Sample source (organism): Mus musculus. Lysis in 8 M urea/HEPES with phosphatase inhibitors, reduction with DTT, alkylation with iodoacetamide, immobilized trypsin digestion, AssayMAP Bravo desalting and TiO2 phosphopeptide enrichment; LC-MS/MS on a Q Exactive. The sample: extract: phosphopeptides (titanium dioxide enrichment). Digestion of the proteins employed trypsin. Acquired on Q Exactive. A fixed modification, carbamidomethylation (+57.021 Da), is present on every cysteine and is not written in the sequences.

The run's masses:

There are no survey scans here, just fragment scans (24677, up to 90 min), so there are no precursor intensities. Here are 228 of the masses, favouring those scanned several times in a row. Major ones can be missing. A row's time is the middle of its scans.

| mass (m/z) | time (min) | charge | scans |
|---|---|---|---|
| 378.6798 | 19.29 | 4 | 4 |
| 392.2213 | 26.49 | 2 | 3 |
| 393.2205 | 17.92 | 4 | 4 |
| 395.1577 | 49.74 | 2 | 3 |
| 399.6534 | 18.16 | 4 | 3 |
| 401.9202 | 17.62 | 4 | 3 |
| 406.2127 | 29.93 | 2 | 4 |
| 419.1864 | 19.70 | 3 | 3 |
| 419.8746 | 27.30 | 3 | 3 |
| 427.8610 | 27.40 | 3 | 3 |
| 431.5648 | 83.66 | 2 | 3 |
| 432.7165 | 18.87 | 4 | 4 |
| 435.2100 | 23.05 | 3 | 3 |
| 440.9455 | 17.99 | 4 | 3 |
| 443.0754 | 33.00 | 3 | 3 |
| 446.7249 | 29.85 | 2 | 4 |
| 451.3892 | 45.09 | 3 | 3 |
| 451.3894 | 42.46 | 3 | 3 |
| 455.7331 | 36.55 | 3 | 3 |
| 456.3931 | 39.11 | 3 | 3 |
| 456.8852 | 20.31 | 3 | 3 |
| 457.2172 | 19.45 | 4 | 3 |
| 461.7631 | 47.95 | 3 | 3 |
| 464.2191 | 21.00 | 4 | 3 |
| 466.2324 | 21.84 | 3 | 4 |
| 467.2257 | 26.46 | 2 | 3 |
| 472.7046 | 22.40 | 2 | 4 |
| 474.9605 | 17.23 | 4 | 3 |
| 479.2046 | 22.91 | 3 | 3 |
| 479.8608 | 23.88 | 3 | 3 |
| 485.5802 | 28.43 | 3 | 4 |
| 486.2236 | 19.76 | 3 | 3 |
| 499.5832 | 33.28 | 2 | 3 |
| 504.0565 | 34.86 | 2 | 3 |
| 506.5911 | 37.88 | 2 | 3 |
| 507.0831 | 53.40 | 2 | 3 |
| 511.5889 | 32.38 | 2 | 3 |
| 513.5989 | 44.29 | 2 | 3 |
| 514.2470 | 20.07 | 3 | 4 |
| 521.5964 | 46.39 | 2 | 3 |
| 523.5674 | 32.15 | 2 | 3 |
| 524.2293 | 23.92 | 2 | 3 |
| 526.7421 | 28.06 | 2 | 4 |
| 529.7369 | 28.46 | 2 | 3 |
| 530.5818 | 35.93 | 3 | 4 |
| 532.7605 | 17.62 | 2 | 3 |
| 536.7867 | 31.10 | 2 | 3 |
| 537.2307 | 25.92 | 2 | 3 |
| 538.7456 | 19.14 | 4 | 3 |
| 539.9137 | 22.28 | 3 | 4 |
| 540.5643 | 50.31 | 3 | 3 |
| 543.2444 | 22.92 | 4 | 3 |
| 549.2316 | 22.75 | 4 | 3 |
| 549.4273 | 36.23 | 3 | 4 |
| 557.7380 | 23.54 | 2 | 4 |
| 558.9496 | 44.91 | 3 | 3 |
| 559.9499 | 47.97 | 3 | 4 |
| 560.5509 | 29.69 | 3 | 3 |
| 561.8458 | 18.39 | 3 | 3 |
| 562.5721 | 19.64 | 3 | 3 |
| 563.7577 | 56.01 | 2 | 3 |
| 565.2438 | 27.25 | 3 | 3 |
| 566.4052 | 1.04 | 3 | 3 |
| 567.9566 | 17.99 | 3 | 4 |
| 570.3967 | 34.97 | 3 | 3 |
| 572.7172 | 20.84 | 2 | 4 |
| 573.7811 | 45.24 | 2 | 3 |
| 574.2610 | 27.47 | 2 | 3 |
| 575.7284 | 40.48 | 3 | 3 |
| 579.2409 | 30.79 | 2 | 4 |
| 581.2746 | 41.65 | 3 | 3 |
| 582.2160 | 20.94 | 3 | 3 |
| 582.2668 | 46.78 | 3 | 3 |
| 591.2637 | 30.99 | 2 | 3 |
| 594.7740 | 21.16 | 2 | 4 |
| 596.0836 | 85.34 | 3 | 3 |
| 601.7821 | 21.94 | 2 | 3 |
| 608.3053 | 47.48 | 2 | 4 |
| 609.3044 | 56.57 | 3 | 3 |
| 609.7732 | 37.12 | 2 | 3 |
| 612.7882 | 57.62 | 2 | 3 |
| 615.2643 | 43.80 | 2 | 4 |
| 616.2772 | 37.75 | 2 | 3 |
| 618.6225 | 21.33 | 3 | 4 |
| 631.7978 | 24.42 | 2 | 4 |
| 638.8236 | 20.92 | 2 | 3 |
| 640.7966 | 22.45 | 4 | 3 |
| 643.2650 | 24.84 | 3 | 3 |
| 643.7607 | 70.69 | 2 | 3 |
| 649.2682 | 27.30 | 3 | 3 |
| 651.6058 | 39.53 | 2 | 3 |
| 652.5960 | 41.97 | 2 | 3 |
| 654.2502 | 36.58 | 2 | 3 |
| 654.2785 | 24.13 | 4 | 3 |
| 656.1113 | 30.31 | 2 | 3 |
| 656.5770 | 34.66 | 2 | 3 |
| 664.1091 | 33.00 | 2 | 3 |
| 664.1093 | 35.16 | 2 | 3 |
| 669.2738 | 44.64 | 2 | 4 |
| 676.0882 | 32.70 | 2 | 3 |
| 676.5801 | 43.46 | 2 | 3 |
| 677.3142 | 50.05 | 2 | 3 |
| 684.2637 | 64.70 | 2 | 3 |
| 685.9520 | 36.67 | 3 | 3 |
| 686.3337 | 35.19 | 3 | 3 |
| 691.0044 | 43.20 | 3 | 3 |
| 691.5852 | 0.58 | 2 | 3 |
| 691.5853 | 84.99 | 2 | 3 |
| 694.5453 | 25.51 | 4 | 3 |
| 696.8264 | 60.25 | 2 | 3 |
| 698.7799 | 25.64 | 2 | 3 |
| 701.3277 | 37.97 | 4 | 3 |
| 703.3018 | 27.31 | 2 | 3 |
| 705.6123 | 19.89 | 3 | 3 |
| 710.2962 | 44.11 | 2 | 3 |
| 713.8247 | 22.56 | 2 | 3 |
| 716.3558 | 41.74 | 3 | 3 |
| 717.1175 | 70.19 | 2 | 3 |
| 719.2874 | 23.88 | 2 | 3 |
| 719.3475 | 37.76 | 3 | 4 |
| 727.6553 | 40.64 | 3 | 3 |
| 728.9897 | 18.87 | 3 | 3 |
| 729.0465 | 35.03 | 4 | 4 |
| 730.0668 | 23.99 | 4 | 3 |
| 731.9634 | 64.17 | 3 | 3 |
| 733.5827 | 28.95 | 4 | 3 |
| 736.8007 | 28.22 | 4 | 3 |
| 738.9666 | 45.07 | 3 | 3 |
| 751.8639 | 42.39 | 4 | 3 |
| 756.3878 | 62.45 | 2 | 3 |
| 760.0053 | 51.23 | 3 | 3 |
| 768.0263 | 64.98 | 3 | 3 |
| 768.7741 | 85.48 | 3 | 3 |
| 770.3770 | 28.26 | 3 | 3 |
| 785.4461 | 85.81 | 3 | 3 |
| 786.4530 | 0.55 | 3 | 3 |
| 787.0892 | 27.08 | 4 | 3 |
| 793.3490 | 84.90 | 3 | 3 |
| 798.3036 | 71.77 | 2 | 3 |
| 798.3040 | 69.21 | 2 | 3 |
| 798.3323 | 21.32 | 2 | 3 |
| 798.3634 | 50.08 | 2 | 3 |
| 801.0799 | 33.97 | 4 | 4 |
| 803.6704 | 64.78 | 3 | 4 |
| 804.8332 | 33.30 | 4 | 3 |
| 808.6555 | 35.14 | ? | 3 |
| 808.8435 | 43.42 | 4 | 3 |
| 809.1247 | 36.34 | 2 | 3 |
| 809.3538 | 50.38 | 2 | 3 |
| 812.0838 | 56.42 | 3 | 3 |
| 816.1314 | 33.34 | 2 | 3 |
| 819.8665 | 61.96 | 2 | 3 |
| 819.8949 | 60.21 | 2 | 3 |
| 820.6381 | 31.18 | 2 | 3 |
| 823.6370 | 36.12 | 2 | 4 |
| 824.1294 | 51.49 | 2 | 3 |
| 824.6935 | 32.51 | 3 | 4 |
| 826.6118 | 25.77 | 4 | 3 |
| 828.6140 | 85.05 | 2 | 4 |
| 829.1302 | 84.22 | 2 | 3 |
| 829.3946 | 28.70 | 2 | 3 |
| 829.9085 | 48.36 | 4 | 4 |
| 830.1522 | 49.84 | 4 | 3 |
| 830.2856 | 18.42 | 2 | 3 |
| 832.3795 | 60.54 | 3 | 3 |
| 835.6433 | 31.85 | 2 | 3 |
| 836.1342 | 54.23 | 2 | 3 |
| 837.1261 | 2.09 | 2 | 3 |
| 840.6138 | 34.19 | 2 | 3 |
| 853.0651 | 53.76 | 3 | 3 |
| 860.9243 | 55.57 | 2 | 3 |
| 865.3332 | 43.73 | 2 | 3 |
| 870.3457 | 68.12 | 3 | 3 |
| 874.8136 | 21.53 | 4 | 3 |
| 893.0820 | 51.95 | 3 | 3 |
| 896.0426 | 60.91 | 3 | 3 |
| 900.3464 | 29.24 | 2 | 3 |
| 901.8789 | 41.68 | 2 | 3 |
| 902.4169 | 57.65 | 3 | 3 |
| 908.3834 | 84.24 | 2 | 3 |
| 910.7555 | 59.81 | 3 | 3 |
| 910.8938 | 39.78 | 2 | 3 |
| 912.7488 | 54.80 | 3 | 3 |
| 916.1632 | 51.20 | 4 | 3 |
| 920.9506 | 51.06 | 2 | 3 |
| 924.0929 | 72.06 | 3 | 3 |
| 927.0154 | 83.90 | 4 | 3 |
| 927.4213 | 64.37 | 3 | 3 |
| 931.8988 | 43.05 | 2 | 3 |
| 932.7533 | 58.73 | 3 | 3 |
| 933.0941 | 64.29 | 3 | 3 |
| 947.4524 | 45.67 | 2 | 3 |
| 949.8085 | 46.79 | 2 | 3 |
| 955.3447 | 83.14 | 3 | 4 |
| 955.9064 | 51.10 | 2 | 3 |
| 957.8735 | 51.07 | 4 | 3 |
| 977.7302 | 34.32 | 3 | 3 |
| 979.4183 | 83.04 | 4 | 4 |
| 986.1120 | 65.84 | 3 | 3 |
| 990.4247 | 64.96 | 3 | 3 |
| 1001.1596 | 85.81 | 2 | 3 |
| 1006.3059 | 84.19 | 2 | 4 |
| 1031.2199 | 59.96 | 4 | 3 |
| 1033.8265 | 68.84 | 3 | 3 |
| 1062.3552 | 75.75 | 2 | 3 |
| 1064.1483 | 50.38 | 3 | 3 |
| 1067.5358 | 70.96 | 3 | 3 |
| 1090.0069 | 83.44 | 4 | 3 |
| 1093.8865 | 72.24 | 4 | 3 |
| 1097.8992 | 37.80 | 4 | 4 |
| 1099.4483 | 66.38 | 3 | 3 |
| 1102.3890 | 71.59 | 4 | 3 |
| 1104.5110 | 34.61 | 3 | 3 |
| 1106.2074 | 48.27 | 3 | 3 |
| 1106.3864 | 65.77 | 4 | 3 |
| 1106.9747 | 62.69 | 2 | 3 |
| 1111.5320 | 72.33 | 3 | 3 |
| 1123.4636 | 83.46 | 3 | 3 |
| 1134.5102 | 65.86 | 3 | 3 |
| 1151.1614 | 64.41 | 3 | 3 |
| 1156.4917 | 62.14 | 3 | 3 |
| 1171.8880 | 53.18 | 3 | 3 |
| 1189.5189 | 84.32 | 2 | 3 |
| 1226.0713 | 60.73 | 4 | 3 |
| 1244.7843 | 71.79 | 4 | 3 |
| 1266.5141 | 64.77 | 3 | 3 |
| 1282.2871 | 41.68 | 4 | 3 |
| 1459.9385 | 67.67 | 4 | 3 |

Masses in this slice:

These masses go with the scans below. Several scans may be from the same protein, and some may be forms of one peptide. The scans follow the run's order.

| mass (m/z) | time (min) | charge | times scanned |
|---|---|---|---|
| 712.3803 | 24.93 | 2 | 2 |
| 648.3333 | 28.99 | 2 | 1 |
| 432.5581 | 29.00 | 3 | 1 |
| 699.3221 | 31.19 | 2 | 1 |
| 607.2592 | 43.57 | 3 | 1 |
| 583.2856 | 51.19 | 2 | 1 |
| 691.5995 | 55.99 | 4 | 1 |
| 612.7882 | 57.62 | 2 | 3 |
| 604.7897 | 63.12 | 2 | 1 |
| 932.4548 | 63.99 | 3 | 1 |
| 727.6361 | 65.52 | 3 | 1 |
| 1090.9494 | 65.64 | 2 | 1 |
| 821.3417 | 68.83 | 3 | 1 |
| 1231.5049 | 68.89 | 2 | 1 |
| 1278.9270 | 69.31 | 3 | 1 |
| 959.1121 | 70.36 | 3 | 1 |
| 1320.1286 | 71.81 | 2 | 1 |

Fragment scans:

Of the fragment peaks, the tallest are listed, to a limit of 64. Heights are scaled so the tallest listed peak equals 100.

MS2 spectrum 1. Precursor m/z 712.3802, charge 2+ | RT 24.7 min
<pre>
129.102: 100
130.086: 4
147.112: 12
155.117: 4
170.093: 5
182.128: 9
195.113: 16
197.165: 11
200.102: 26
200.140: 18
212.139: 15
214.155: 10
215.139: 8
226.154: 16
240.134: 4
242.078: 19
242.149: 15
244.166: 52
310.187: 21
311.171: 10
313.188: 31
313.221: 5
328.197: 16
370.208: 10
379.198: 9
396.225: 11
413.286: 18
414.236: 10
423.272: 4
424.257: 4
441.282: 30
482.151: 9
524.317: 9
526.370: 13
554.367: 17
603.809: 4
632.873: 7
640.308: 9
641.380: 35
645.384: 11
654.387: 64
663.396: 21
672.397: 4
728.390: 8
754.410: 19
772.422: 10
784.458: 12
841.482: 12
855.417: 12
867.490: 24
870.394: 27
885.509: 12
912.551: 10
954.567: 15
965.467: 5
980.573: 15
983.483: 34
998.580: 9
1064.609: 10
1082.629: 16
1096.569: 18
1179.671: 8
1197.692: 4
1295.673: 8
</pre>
Ranking:
1. KAQIITEKTS(+79.97)PK: strong, 95%
Source protein: Reticulon-4 (Rtn4, Q99P72)
Peaks accounted for: y1 at 147.112 | y2 at 244.166 | y5 at 640.308 | y7 at 870.394 | y8 at 983.483 | y9 at 1096.569 | y11 at 1295.673 | b2 at 200.140 | b3 at 328.197 | b4 at 441.282 | b5 at 554.367 | b7 at 784.458 | b8 at 912.551 | y1-18 at 129.102 | y1-17 at 130.086 | y2-18 at 226.154 | y3-98 at 313.188 | y4-98 at 414.236 | y7-98 at 772.422 | y8-98 at 885.509 | y8-18 at 965.467 | y9-98 at 998.580 | y10-18^2 at 603.809 | y11-98 at 1197.692 | b2-18 at 182.128 | b3-18 at 310.187 | b3-17 at 311.171 | b4-18 at 423.272 | b4-17 at 424.257 | b10-98 at 1082.629 | b11-98 at 1179.671 | a4 at 413.286 | a5 at 526.370 | parent-98^2 at 663.396 | internal AQ at 200.102 | internal QI-28 at 214.155 | internal IT at 215.139 | internal QI at 242.149

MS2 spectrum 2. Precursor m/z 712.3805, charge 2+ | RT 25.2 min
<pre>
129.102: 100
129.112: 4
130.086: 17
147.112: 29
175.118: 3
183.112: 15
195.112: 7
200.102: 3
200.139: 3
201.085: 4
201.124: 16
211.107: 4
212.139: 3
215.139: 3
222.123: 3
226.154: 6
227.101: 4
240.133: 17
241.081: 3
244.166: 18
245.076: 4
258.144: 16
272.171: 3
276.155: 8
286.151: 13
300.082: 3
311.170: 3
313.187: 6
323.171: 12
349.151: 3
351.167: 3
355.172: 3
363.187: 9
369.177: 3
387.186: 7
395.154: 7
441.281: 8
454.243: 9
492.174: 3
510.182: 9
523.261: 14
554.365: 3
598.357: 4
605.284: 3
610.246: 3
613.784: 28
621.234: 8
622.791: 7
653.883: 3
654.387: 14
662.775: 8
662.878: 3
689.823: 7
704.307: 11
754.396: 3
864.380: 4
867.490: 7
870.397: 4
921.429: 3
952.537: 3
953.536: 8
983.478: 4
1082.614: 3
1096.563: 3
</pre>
The same precursor as scan 1. Shared peaks include that scan's b2, b4, b5, y1, y2, y7, y8 and y9.
Ranking:
1. KAQIITEKTS(+79.97)PK: strong, 90%
2. KAQIITEKT(+79.97)SPK: very weak, 5%
The fragments leave the site open.
Source protein: Reticulon-4 (Rtn4, Q99P72)
Fragments explained for the leading candidate: y1 at 147.112 | y2 at 244.166 | y7 at 870.397 | y8 at 983.478 | y9 at 1096.563 | b2 at 200.139 | b4 at 441.281 | b5 at 554.365 | y1-18 at 129.102 | y1-17 at 130.086 | y2-18 at 226.154 | y3-98 at 313.187 | b2-17 at 183.112 | b3-17 at 311.170 | b10-98 at 1082.614

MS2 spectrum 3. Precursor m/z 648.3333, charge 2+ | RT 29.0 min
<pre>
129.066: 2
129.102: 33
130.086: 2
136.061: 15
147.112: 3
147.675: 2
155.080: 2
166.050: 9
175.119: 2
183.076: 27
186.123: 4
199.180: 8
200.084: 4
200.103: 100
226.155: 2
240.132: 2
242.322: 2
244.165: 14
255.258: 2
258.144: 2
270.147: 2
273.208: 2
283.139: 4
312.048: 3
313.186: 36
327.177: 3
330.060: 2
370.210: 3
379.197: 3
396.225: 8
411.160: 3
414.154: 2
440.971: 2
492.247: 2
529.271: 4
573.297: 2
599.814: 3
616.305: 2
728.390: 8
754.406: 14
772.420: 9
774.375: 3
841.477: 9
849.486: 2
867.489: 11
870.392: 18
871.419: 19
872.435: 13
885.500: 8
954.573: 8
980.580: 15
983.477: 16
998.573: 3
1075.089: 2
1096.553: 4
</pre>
Relative to scan 1, the neutral mass is about 128.09 Da lighter. The peaks in common include scan 1's y1, y2, y7, y8 and y9. Moved by the same mass: scan 1's b3 to 200.103 (b2 here), b4 to 313.186 (b3 here).
Ranking:
1. AQIITEKTS(+79.97)PK: strong, 85%
2. AQIITEKT(+79.97)SPK: very weak, 10%
The fragments leave the site open.
Source protein: Reticulon-4 (Rtn4, Q99P72)
Fragments explained for the leading candidate: y1 at 147.112 | y2 at 244.165 | y3 at 411.160 | y7 at 870.392 | y8 at 983.477 | y8^2 at 492.247 | y9 at 1096.553 | b2 at 200.103 | b3 at 313.186 | b8 at 885.500 | y1-18 at 129.102 | y1-17 at 130.086 | y2-18 at 226.155 | y7-98 at 772.420 | y9-98 at 998.573 | b2-17 at 183.076 | b8-18 at 867.489 | internal EK-18 at 240.132 | internal EK at 258.144

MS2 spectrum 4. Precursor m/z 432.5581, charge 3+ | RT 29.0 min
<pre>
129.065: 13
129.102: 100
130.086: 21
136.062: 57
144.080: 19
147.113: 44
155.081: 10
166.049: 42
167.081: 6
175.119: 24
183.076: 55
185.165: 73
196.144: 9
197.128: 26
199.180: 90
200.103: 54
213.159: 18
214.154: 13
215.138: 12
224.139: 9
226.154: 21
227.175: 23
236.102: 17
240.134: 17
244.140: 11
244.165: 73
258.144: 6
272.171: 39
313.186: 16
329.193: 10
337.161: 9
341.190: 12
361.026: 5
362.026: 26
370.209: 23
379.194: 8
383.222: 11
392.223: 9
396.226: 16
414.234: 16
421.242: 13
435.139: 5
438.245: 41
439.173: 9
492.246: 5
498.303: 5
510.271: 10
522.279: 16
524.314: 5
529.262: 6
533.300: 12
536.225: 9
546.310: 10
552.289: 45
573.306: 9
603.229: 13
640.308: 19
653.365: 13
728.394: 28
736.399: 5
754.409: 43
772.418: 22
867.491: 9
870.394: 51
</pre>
The same neutral mass as scan 3, at another charge and at about the same time. Recurring here: scan 3's b2, b3, y1, y2, y7 and y8^2.
Ranking:
1. AQIITEKTS(+79.97)PK: strong, 85%
2. AQIITEKT(+79.97)SPK: very weak, 15%
The fragments leave the site open.
Source protein: Reticulon-4 (Rtn4, Q99P72)
Fragments explained for the leading candidate: y1 at 147.113 | y2 at 244.165 | y5 at 640.308 | y7 at 870.394 | y8^2 at 492.246 | b2 at 200.103 | b3 at 313.186 | y1-18 at 129.102 | y1-17 at 130.086 | y2-18 at 226.154 | y4-98 at 414.234 | y7-98 at 772.418 | b2-17 at 183.076 | b8-18 at 867.491

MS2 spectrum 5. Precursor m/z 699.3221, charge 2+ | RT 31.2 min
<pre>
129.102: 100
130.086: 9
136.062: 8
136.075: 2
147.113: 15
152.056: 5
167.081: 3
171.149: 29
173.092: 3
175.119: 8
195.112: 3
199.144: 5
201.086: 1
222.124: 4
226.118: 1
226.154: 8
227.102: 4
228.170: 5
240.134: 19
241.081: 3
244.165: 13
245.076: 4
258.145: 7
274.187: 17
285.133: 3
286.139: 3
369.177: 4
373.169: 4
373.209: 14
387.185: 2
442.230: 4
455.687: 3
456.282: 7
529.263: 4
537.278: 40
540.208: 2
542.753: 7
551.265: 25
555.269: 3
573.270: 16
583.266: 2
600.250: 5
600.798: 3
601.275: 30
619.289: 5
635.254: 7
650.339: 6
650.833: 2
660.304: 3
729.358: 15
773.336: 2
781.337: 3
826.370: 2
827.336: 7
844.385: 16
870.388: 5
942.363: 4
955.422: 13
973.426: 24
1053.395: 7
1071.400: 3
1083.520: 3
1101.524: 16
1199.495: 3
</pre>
Ranking:
1. VVKEDGVMS(+79.97)PEK: very strong, 99%
Source protein: Reticulon-4 (Rtn4, Q99P72)
Peaks accounted for: y1 at 147.113 | y3 at 373.209 | y4 at 540.208 | y7 at 827.336 | y8 at 942.363 | y9 at 1071.400 | y10 at 1199.495 | y10^2 at 600.250 | b2 at 199.144 | b4 at 456.282 | y1-18 at 129.102 | y1-17 at 130.086 | y2-18 at 258.145 | y4-98 at 442.230 | y5-98 at 573.270 | y7-98 at 729.358 | y8-98 at 844.385 | y9-98 at 973.426 | y9-18 at 1053.395 | y10-98 at 1101.524 | y10-98^2 at 551.265 | y11-98^2 at 600.798 | a2 at 171.149 | parent-98^2 at 650.339 | internal PE at 227.102 | internal VK at 228.170 | internal ED at 245.076 | internal KED at 373.169

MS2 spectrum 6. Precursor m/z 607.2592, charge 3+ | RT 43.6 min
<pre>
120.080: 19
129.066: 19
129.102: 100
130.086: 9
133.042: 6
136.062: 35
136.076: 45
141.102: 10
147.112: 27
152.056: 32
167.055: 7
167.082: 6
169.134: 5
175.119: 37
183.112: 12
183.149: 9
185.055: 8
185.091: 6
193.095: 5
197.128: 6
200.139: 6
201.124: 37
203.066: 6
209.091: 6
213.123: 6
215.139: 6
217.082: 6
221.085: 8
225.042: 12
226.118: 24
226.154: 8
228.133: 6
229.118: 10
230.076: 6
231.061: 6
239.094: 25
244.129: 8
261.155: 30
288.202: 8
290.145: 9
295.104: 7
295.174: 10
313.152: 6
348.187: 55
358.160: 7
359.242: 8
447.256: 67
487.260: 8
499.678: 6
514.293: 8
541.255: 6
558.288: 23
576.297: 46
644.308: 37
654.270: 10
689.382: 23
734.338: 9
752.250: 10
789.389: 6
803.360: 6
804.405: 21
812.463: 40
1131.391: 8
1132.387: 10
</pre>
Ranking:
1. DDS(+79.97)PKEYTDLEVSNK: strong, 95%
Source protein: Reticulon-4 (Rtn4, Q99P72)
Peaks accounted for: y1 at 147.112 | y2 at 261.155 | y3 at 348.187 | y4 at 447.256 | y5 at 576.297 | y6 at 689.382 | y7 at 804.405 | b2 at 231.061 | b6 at 752.250 | b9 at 1131.391 | y1-18 at 129.102 | y1-17 at 130.086 | y2-17 at 244.129 | y5-18 at 558.288 | b6-98 at 654.270 | b8-18^2 at 499.678 | a2 at 203.066 | internal DLE at 358.160 | internal PKEYTD at 734.338 | imm. Y at 136.076 | b9 13C at 1132.387

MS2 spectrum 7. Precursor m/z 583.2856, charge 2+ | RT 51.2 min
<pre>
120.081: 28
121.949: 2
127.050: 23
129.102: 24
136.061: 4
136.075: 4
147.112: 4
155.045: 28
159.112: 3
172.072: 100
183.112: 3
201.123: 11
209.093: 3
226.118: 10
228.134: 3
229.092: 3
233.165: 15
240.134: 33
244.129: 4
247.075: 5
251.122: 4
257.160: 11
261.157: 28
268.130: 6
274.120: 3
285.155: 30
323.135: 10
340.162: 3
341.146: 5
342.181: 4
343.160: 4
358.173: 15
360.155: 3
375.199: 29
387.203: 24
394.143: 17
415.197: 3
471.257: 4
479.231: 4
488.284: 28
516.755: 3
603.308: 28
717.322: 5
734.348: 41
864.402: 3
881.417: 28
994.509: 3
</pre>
Ranking:
1. GNLFMDINNK: very strong, 99%
Source protein: Kininogen-1 (Kng1, O08677)
Peaks accounted for: y1 at 147.112 | y2 at 261.157 | y3 at 375.199 | y4 at 488.284 | y5 at 603.308 | y6 at 734.348 | y7 at 881.417 | y8 at 994.509 | b2 at 172.072 | b3 at 285.155 | y1-18 at 129.102 | y2-17 at 244.129 | y3-17 at 358.173 | y4-17 at 471.257 | y6-17 at 717.322 | y7-17 at 864.402 | b2-17 at 155.045 | b3-17 at 268.130 | b4-17 at 415.197 | a3 at 257.160 | internal NL at 228.134 | internal NN at 229.092 | internal MD at 247.075 | internal DIN at 343.160 | internal MDI at 360.155 | internal FMD at 394.143 | imm. F at 120.081

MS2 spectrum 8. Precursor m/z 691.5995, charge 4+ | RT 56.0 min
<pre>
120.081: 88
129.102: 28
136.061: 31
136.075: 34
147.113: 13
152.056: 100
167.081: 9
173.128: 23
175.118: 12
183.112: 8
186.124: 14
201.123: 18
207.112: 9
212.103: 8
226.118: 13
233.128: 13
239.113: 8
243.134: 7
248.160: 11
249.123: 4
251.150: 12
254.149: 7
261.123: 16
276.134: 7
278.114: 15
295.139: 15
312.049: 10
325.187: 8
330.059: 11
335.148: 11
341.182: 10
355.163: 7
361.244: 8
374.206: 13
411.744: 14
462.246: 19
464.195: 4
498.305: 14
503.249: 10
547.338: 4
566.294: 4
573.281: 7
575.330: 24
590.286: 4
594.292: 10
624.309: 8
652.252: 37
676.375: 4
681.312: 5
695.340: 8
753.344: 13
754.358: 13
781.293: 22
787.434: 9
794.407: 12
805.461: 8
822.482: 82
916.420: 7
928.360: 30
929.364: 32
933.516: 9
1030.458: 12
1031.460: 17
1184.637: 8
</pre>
Ranking:
1. LSAS(+79.97)PQEVGKPYLESFQPNLHITK: strong, 85%
2. anything else: very weak, 15%
Source protein: Reticulon-4 (Rtn4, Q99P72)
Peaks accounted for: y1 at 147.113 | y2 at 248.160 | y3 at 361.244 | y4 at 498.305 | y7 at 822.482 | y7^2 at 411.744 | y10 at 1184.637 | b2 at 201.123 | y1-18 at 129.102 | y7-17 at 805.461 | y8-17 at 933.516 | b2-18 at 183.112 | b3-18 at 254.149 | b4-98 at 341.182 | b6-98 at 566.294 | b7-98 at 695.340 | b8-98 at 794.407 | a2 at 173.128 | internal PNL at 325.187 | internal PQE at 355.163 | internal PYL at 374.206 | internal PNLH at 462.246 | internal PYLE at 503.249 | internal PNLHI at 575.330 | internal PNLHIT at 676.375 | imm. F at 120.081 | imm. Y at 136.075

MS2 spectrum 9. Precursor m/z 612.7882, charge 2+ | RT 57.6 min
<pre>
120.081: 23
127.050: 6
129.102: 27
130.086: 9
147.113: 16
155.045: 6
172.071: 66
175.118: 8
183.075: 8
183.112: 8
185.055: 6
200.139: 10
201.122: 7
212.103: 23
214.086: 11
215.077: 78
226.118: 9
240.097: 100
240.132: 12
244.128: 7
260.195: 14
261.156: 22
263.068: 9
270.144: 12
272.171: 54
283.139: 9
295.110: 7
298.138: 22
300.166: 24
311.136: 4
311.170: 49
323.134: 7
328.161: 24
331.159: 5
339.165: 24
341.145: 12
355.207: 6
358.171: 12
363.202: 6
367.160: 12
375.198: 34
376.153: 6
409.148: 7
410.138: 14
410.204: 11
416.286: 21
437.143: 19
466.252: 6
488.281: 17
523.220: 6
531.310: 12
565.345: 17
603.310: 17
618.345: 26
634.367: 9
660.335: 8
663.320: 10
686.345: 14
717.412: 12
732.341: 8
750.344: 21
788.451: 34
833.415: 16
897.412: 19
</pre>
Compared with scan 7, this peptide measures about 59.01 Da heavier. The peaks in common include that scan's y1, y2, y3, y4 and y5.
Ranking:
1. (+43.01)-GNLFM(+15.99)DINNK: moderate, 80%
2. anything else: very weak, 20%
Source protein: Kininogen-1 (Kng1, O08677), if the peptide is right
Peaks accounted for: y1 at 147.113 | y2 at 261.156 | y3 at 375.198 | y4 at 488.281 | y5 at 603.310 | y6 at 750.344 | y7 at 897.412 | b2 at 215.077 | b3 at 328.161 | y1-18 at 129.102 | y1-17 at 130.086 | y2-17 at 244.128 | y3-17 at 358.171 | y6-64 at 686.345 | y6-17^2 at 367.160 | y7-64 at 833.415 | b3-17 at 311.136 | a3 at 300.166 | internal M(+15.99)DI at 376.153 | internal FM(+15.99)D at 410.138 | internal LFM(+15.99)D at 523.220 | imm. F at 120.081

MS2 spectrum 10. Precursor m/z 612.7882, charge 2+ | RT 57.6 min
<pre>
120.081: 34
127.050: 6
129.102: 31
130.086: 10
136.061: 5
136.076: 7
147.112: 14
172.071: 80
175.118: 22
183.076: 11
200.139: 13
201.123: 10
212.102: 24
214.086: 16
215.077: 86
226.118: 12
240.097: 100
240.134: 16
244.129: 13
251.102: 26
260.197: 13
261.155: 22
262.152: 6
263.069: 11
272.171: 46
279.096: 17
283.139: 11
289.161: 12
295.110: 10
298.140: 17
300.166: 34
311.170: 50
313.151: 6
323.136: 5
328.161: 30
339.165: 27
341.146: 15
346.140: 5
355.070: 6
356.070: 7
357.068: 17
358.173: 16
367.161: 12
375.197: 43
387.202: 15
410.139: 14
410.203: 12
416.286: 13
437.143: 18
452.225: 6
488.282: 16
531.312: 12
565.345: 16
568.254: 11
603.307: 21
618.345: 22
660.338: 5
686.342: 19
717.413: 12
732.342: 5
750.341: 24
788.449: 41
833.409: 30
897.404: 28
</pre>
Compared with scan 7, this peptide measures about 59.01 Da heavier. Shared peaks include that scan's y1, y2, y3, y4 and y5.
Ranking:
1. (+43.01)-GNLFM(+15.99)DINNK: strong, 85%
2. anything else: very weak, 15%
Source protein: Kininogen-1 (Kng1, O08677)
Peaks accounted for: y1 at 147.112 | y2 at 261.155 | y3 at 375.197 | y4 at 488.282 | y5 at 603.307 | y6 at 750.341 | y7 at 897.404 | b2 at 215.077 | b3 at 328.161 | y1-18 at 129.102 | y1-17 at 130.086 | y2-17 at 244.129 | y3-17 at 358.173 | y6-64 at 686.342 | y6-17^2 at 367.161 | y7-64 at 833.409 | a3 at 300.166 | internal FM(+15.99)D at 410.139 | imm. F at 120.081

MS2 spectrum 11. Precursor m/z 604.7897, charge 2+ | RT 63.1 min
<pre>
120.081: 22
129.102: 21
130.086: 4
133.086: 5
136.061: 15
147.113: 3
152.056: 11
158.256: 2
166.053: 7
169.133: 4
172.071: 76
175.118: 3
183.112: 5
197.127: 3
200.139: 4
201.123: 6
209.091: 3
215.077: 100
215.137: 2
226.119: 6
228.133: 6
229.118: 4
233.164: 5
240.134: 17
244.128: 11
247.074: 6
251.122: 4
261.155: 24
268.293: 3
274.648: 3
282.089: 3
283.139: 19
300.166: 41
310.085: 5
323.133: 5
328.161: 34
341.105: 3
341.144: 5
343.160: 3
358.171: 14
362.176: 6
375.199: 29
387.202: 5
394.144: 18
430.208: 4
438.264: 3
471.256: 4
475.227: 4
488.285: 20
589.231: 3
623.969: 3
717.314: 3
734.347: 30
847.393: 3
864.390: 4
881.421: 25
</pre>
Relative to scan 10, this peptide measures about 16.00 Da lighter. The peaks in common include that scan's b2, b3, y1, y2, y3 and y4. Moved by the same mass: that scan's y6 to 734.347, y7 to 881.421.
Ranking:
1. (+43.01)-GNLFMDINNK: strong, 90%
Source protein: Kininogen-1 (Kng1, O08677)
Peaks accounted for: y1 at 147.113 | y2 at 261.155 | y3 at 375.199 | y4 at 488.285 | y6 at 734.347 | y7 at 881.421 | b2 at 215.077 | b3 at 328.161 | b4 at 475.227 | y1-18 at 129.102 | y1-17 at 130.086 | y2-17 at 244.128 | y3-17 at 358.171 | y4-17 at 471.256 | y7-17 at 864.390 | a3 at 300.166 | internal NL-28 at 200.139 | internal DI-28 at 201.123 | internal NL at 228.133 | internal DI at 229.118 | internal MD at 247.074 | internal DIN at 343.160 | internal FMD at 394.144 | imm. F at 120.081

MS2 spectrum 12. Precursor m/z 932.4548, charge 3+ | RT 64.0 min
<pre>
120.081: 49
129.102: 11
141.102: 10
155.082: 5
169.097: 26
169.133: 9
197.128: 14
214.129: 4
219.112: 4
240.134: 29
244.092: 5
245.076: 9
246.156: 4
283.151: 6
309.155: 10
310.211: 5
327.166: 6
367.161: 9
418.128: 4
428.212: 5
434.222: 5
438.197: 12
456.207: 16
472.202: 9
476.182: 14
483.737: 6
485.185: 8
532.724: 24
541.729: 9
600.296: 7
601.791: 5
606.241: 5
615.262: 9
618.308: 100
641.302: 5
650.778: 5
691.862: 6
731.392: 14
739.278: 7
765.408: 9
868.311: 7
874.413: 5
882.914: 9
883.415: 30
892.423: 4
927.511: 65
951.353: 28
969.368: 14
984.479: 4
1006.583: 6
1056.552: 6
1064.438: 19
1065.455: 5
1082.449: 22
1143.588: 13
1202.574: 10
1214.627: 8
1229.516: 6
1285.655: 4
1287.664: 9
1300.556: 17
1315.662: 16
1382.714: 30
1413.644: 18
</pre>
Ranking:
1. RGS(+79.97)GSVDETLFALPAASEPVIPSSAEK: moderate, 75%
2. RGSGS(+79.97)VDETLFALPAASEPVIPSSAEK: very weak, 25%
The fragments leave the site open.
Source protein: Reticulon-4 (Rtn4, Q99P72)
Fragments explained for the leading candidate: y4 at 434.222 | y6 at 618.308 | y7 at 731.392 | y9 at 927.511 | y10 at 1056.552 | y11 at 1143.588 | y12 at 1214.627 | y13 at 1285.655 | y14 at 1382.714 | y14^2 at 691.862 | b2 at 214.129 | b7 at 739.278 | b8 at 868.311 | b9 at 969.368 | b9^2 at 485.185 | b10 at 1082.449 | b10^2 at 541.729 | b11 at 1229.516 | b11^2 at 615.262 | b12 at 1300.556 | b12^2 at 650.778 | b13 at 1413.644 | y1-18 at 129.102 | y6-18 at 600.296 | b3-98 at 283.151 | b6-18 at 606.241 | b7-98 at 641.302 | b9-18 at 951.353 | b9-18^2 at 476.182 | b10-98 at 984.479 | b10-18 at 1064.438 | b10-18^2 at 532.724 | b12-98 at 1202.574 | b12-98^2 at 601.791 | b13-98 at 1315.662 | internal PA-28 at 141.102 | internal PA at 169.097 | internal PV-28 at 169.133 | internal PV at 197.128 | internal FA at 219.112 | internal PAA at 240.134 | internal DE at 245.076 | internal PVI at 310.211 | internal PAAS at 327.166 | internal PAASE at 456.207 | internal PSSAE at 472.202 | imm. F at 120.081

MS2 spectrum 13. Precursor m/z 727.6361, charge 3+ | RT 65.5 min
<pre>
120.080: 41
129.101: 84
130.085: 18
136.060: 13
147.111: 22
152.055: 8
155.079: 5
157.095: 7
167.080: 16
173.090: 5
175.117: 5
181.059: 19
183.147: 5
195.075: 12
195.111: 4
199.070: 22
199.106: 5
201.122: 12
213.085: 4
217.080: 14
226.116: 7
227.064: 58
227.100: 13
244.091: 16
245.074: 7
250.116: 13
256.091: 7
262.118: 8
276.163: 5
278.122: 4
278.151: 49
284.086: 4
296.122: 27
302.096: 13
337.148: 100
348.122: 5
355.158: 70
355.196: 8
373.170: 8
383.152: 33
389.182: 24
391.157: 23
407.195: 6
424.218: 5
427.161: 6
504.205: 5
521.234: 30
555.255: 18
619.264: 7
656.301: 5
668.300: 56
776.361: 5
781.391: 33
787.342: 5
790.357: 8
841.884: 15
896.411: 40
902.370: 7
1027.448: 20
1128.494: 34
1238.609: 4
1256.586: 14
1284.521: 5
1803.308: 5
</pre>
Ranking:
1. EDGVMS(+79.97)PEKTMDIFNEMK: very strong, 99%
Source protein: Reticulon-4 (Rtn4, Q99P72)
Peaks accounted for: y1 at 147.111 | y2 at 278.151 | y3 at 407.195 | y4 at 521.234 | y5 at 668.300 | y6 at 781.391 | y7 at 896.411 | y8 at 1027.448 | y9 at 1128.494 | y10 at 1256.586 | b2 at 245.074 | b3 at 302.096 | y1-18 at 129.101 | y1-17 at 130.085 | y3-18 at 389.182 | y4-17 at 504.205 | y13-98^2 at 776.361 | b2-18 at 227.064 | b3-18 at 284.086 | b4-18 at 383.152 | a2 at 217.080 | internal GV at 157.095 | internal PE-28 at 199.106 | internal PE at 227.100 | internal NE at 244.091 | internal FN at 262.118 | internal TMD at 348.122 | internal PEK at 355.196 | internal FNE at 391.157 | imm. F at 120.080

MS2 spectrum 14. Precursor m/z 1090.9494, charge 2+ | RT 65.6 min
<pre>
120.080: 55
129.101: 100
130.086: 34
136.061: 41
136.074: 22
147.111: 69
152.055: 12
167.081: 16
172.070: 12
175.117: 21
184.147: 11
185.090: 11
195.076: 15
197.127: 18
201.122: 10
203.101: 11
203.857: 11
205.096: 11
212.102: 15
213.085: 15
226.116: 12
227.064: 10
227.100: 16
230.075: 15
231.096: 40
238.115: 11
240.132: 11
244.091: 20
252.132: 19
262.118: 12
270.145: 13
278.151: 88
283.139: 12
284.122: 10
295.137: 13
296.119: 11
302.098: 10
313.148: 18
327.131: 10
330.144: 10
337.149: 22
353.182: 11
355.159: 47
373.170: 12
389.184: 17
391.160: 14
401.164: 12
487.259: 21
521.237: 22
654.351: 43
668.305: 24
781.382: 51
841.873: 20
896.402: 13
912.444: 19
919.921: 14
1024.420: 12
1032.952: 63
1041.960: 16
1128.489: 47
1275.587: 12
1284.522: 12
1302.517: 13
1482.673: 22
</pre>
The same neutral mass as scan 13, in a different charge state and at about the same time. Recurring here: that scan's b3, y1, y2, y4, y5, y6, y7 and y9.
Ranking:
1. EDGVMS(+79.97)PEKTMDIFNEMK: very strong, 99%
Source protein: Reticulon-4 (Rtn4, Q99P72)
Peaks accounted for: y1 at 147.111 | y2 at 278.151 | y4 at 521.237 | y5 at 668.305 | y6 at 781.382 | y7 at 896.402 | y9 at 1128.489 | y12 at 1482.673 | b3 at 302.098 | b4 at 401.164 | y1-18 at 129.101 | y1-17 at 130.086 | y3-18 at 389.184 | y14-98^2 at 841.873 | y16-98^2 at 919.921 | b2-18 at 227.064 | b12-98 at 1302.517 | a4 at 373.170 | parent-98^2 at 1041.960 | internal FNE at 391.160 | imm. F at 120.080

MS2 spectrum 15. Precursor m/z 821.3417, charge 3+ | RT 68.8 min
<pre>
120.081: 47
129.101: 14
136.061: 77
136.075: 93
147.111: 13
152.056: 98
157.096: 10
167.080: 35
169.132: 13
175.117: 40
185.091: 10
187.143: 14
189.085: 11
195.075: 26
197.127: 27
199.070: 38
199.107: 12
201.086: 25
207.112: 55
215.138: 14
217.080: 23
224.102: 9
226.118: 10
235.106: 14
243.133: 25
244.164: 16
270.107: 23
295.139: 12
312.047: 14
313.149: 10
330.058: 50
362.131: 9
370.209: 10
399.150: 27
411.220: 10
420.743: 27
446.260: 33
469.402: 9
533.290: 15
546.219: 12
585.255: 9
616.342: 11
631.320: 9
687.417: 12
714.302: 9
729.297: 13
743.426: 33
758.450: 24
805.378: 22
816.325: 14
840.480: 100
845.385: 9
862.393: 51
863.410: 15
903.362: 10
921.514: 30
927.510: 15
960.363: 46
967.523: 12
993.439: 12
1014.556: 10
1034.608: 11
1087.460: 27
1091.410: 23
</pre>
Ranking:
1. ESAEFSVLEYSEMGSSFNGS(+79.97)PK: very strong, 99%
Source protein: Reticulon-4 (Rtn4, Q99P72)
Peaks accounted for: y1 at 147.111 | y2 at 244.164 | y6 at 729.297 | y7 at 816.325 | y8 at 903.362 | y9 at 960.363 | y10 at 1091.410 | y10^2 at 546.219 | b2 at 217.080 | b8 at 863.410 | y1-18 at 129.101 | y3-98^2 at 157.096 | y4-98 at 370.209 | y6-98 at 631.320 | y8-98 at 805.378 | y9-98 at 862.393 | y10-98 at 993.439 | b2-18 at 199.070 | b3-18 at 270.107 | b4-18 at 399.150 | b8-18 at 845.385 | a2 at 189.085 | imm. F at 120.081 | imm. Y at 136.075

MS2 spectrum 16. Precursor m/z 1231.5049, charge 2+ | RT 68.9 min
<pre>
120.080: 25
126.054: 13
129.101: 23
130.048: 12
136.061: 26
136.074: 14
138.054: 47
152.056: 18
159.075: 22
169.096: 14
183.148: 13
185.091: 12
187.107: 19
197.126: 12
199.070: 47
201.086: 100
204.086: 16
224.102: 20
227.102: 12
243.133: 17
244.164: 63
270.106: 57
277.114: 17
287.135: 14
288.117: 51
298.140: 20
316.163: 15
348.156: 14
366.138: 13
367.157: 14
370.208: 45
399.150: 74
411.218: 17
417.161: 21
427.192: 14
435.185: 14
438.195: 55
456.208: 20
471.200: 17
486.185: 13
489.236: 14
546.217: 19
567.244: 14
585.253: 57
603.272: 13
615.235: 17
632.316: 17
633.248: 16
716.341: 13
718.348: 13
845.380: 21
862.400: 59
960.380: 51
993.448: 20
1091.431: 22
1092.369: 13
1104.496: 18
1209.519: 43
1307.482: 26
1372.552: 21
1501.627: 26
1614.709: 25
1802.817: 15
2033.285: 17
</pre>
The same neutral mass as scan 15, in a different charge state and at about the same time. Shared peaks include that scan's y2, y9 and y10.
Ranking:
1. ESAEFSVLEYSEMGSSFNGS(+79.97)PK: strong, 90%
Source protein: Reticulon-4 (Rtn4, Q99P72)
Peaks accounted for: y2 at 244.164 | y9 at 960.380 | y10 at 1091.431 | y12 at 1307.482 | b3 at 288.117 | b4 at 417.161 | y1-18 at 129.101 | y4-98 at 370.208 | y7-98 at 718.348 | y9-98 at 862.400 | y10-98 at 993.448 | y12-98 at 1209.519 | y14-98 at 1501.627 | y15-98 at 1614.709 | b2-18 at 199.070 | b3-18 at 270.106 | b4-18 at 399.150 | b5-18 at 546.217 | b6-18 at 633.248 | internal SA at 159.075 | internal SV-18 at 169.096 | internal SV at 187.107 | internal AE at 201.086 | internal LE at 243.133 | internal AEF at 348.156 | internal SAEF at 435.185 | imm. F at 120.080 | imm. Y at 136.074

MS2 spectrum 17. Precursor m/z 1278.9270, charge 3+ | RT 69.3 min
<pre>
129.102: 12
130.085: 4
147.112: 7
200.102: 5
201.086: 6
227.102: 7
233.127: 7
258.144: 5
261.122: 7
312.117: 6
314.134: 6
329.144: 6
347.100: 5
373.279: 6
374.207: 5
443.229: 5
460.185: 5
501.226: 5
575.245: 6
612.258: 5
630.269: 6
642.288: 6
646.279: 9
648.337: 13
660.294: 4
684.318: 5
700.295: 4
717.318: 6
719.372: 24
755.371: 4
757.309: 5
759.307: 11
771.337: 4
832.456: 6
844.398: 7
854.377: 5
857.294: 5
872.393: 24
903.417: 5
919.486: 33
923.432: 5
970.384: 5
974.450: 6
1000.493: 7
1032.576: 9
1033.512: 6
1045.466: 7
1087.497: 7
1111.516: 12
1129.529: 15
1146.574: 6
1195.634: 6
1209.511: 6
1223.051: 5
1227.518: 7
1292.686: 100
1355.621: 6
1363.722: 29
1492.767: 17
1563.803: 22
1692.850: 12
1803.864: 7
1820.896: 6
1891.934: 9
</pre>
Ranking:
1. TSDS(+79.97)KEEIKEPESFNAAAQEAEAPYISIACDLIK: weak, 55%
2. TS(+79.97)DSKEEIKEPESFNAAAQEAEAPYISIACDLIK: weak, 40%
The fragments leave the site open.
Source protein: Reticulon-4 (Rtn4, Q99P72)
Fragments explained for the leading candidate: y1 at 147.112 | y3 at 373.279 | y5 at 648.337 | y6 at 719.372 | y7 at 832.456 | y8 at 919.486 | y9 at 1032.576 | y10 at 1195.634 | y11 at 1292.686 | y12 at 1363.722 | y13 at 1492.767 | y14 at 1563.803 | y15 at 1692.850 | y16 at 1820.896 | y17 at 1891.934 | b7 at 857.294 | b10 at 1227.518 | y1-18 at 129.102 | y1-17 at 130.085 | y16-17 at 1803.864 | b5-98 at 501.226 | b6-98 at 630.269 | b7-98 at 759.307 | b8-98 at 872.393 | b9-98 at 1000.493 | b10-98 at 1129.529 | b12-98 at 1355.621 | b17-98^2 at 923.432 | b20-98^2 at 1087.497 | b23-98^2 at 1223.051 | internal AQ at 200.102 | internal EA at 201.086 | internal EP at 227.102 | internal PY-28 at 233.127 | internal KE at 258.144 | internal PY at 261.122 | internal PES at 314.134 | internal AQE at 329.144 | internal ACD at 347.100 | internal PYI at 374.207 | internal IACD at 460.185 | internal PESFN at 575.245 | internal PESFNA at 646.279

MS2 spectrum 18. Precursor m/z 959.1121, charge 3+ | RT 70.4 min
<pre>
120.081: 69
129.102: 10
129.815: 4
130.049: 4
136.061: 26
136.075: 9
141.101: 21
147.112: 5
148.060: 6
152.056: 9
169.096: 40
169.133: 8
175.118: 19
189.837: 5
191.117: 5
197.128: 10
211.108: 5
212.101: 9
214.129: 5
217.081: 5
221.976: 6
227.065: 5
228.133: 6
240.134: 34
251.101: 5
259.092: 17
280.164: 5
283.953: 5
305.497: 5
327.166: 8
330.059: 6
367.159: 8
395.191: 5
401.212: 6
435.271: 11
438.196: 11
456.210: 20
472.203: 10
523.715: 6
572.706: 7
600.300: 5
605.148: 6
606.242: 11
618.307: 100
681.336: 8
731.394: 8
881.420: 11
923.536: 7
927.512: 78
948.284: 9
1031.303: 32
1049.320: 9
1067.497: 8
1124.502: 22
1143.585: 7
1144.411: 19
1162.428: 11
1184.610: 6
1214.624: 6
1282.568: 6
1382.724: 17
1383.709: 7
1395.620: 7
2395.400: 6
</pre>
Ranking:
1. RGS(+79.97)GS(+79.97)VDETLFALPAASEPVIPSSAEK: very strong, 99%
Source protein: Reticulon-4 (Rtn4, Q99P72)
Peaks accounted for: y1 at 147.112 | y6 at 618.307 | y7 at 731.394 | y9 at 927.512 | y11 at 1143.585 | y12 at 1214.624 | y14 at 1382.724 | b2 at 214.129 | b5 at 605.148 | b8 at 948.284 | b9 at 1049.320 | b10 at 1162.428 | y1-18 at 129.102 | y6-18 at 600.300 | b6-98 at 606.242 | b10-18 at 1144.411 | b10-18^2 at 572.706 | b13-98 at 1395.620 | internal PA-28 at 141.101 | internal PA at 169.096 | internal PV-28 at 169.133 | internal PV at 197.128 | internal SE at 217.081 | internal PAA at 240.134 | internal PAAS at 327.166 | internal PAASE at 456.210 | internal PSSAE at 472.203 | imm. F at 120.081

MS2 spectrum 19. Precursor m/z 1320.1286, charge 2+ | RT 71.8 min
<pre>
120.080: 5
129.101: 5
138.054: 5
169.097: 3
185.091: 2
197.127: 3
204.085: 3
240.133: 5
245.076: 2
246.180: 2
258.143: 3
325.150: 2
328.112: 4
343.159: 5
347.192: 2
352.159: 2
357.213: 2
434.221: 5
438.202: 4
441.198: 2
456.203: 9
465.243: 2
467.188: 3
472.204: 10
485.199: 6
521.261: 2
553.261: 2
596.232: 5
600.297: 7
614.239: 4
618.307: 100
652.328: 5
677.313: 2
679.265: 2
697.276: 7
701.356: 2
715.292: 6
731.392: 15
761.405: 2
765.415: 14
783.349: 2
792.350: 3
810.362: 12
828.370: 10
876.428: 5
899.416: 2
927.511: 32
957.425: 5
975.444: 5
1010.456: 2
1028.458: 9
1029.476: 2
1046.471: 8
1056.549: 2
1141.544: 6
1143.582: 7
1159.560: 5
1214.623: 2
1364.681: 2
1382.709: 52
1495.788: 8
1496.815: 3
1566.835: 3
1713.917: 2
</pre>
Relative to scan 18, the neutral mass is about 236.07 Da lighter. The peaks in common include that scan's y6, y7, y9, y11, y12 and y14.
Ranking:
1. GSGS(+79.97)VDETLFALPAASEPVIPSSAEK: weak, 60%
2. GS(+79.97)GSVDETLFALPAASEPVIPSSAEK: very weak, 20%
3. GSGSVDET(+79.97)LFALPAASEPVIPSSAEK: very weak, 15%
The fragments leave the site open.
Source protein: Reticulon-4 (Rtn4, Q99P72)
Fragments explained for the leading candidate: y3 at 347.192 | y4 at 434.221 | y5 at 521.261 | y6 at 618.307 | y7 at 731.392 | y9 at 927.511 | y10 at 1056.549 | y11 at 1143.582 | y12 at 1214.623 | y14 at 1382.709 | y15 at 1495.788 | y16 at 1566.835 | y17 at 1713.917 | y1-18 at 129.101 | y2-18 at 258.143 | y6-18 at 600.297 | y14-18 at 1364.681 | b6-98 at 485.199 | b7-98 at 614.239 | b8-98 at 715.292 | b9-98 at 828.370 | b10-98 at 975.444 | b11-98 at 1046.471 | b12-98 at 1159.560 | internal PA at 169.097 | internal PS at 185.091 | internal PV at 197.127 | internal PAA at 240.133 | internal DE at 245.076 | internal PSSA at 343.159 | internal PAASE at 456.203 | internal PSSAE at 472.204 | internal PAASEP at 553.261 | imm. F at 120.080

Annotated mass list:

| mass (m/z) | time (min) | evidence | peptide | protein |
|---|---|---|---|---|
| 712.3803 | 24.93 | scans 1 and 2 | KAQIITEKTS(+79.97)PK | Rtn4 |
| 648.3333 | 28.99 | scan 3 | AQIITEKTS(+79.97)PK (site uncertain) | Rtn4 |
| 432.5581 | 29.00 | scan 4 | AQIITEKTS(+79.97)PK (site uncertain) | Rtn4 |
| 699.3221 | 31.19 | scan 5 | VVKEDGVMS(+79.97)PEK | Rtn4 |
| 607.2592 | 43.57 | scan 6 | DDS(+79.97)PKEYTDLEVSNK | Rtn4 |
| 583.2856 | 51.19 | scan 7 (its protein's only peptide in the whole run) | GNLFMDINNK | Kng1 (rests on one peptide) |
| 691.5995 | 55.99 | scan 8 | LSAS(+79.97)PQEVGKPYLESFQPNLHITK | Rtn4 |
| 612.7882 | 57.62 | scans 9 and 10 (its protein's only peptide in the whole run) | (+43.01)-GNLFM(+15.99)DINNK | Kng1 (rests on one peptide) |
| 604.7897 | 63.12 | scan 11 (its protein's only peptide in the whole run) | (+43.01)-GNLFMDINNK | Kng1 (rests on one peptide) |
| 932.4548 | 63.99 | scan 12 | RGS(+79.97)GSVDETLFALPAASEPVIPSSAEK (site uncertain) | Rtn4 |
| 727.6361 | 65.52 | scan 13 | EDGVMS(+79.97)PEKTMDIFNEMK | Rtn4 |
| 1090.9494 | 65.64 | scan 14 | EDGVMS(+79.97)PEKTMDIFNEMK | Rtn4 |
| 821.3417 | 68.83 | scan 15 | ESAEFSVLEYSEMGSSFNGS(+79.97)PK | Rtn4 |
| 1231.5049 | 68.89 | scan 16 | ESAEFSVLEYSEMGSSFNGS(+79.97)PK | Rtn4 |
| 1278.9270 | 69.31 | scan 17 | TSDS(+79.97)KEEIKEPESFNAAAQEAEAPYISIACDLIK (site uncertain) | Rtn4 |
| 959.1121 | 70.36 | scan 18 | RGS(+79.97)GS(+79.97)VDETLFALPAASEPVIPSSAEK | Rtn4 |
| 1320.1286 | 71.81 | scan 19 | GSGS(+79.97)VDETLFALPAASEPVIPSSAEK (site uncertain) | Rtn4 |

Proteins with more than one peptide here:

- Scans 1, 2, 3, 4, 5, 6, 8, 12, 13, 14, 15, 16, 17, 18 and 19: 10 peptides of Reticulon-4 (Rtn4, Q99P72). These scans cover residues 163-189, 272-293, 336-356, 480-491, 648-681, 765-788 and 855-869 of its 1162 residues.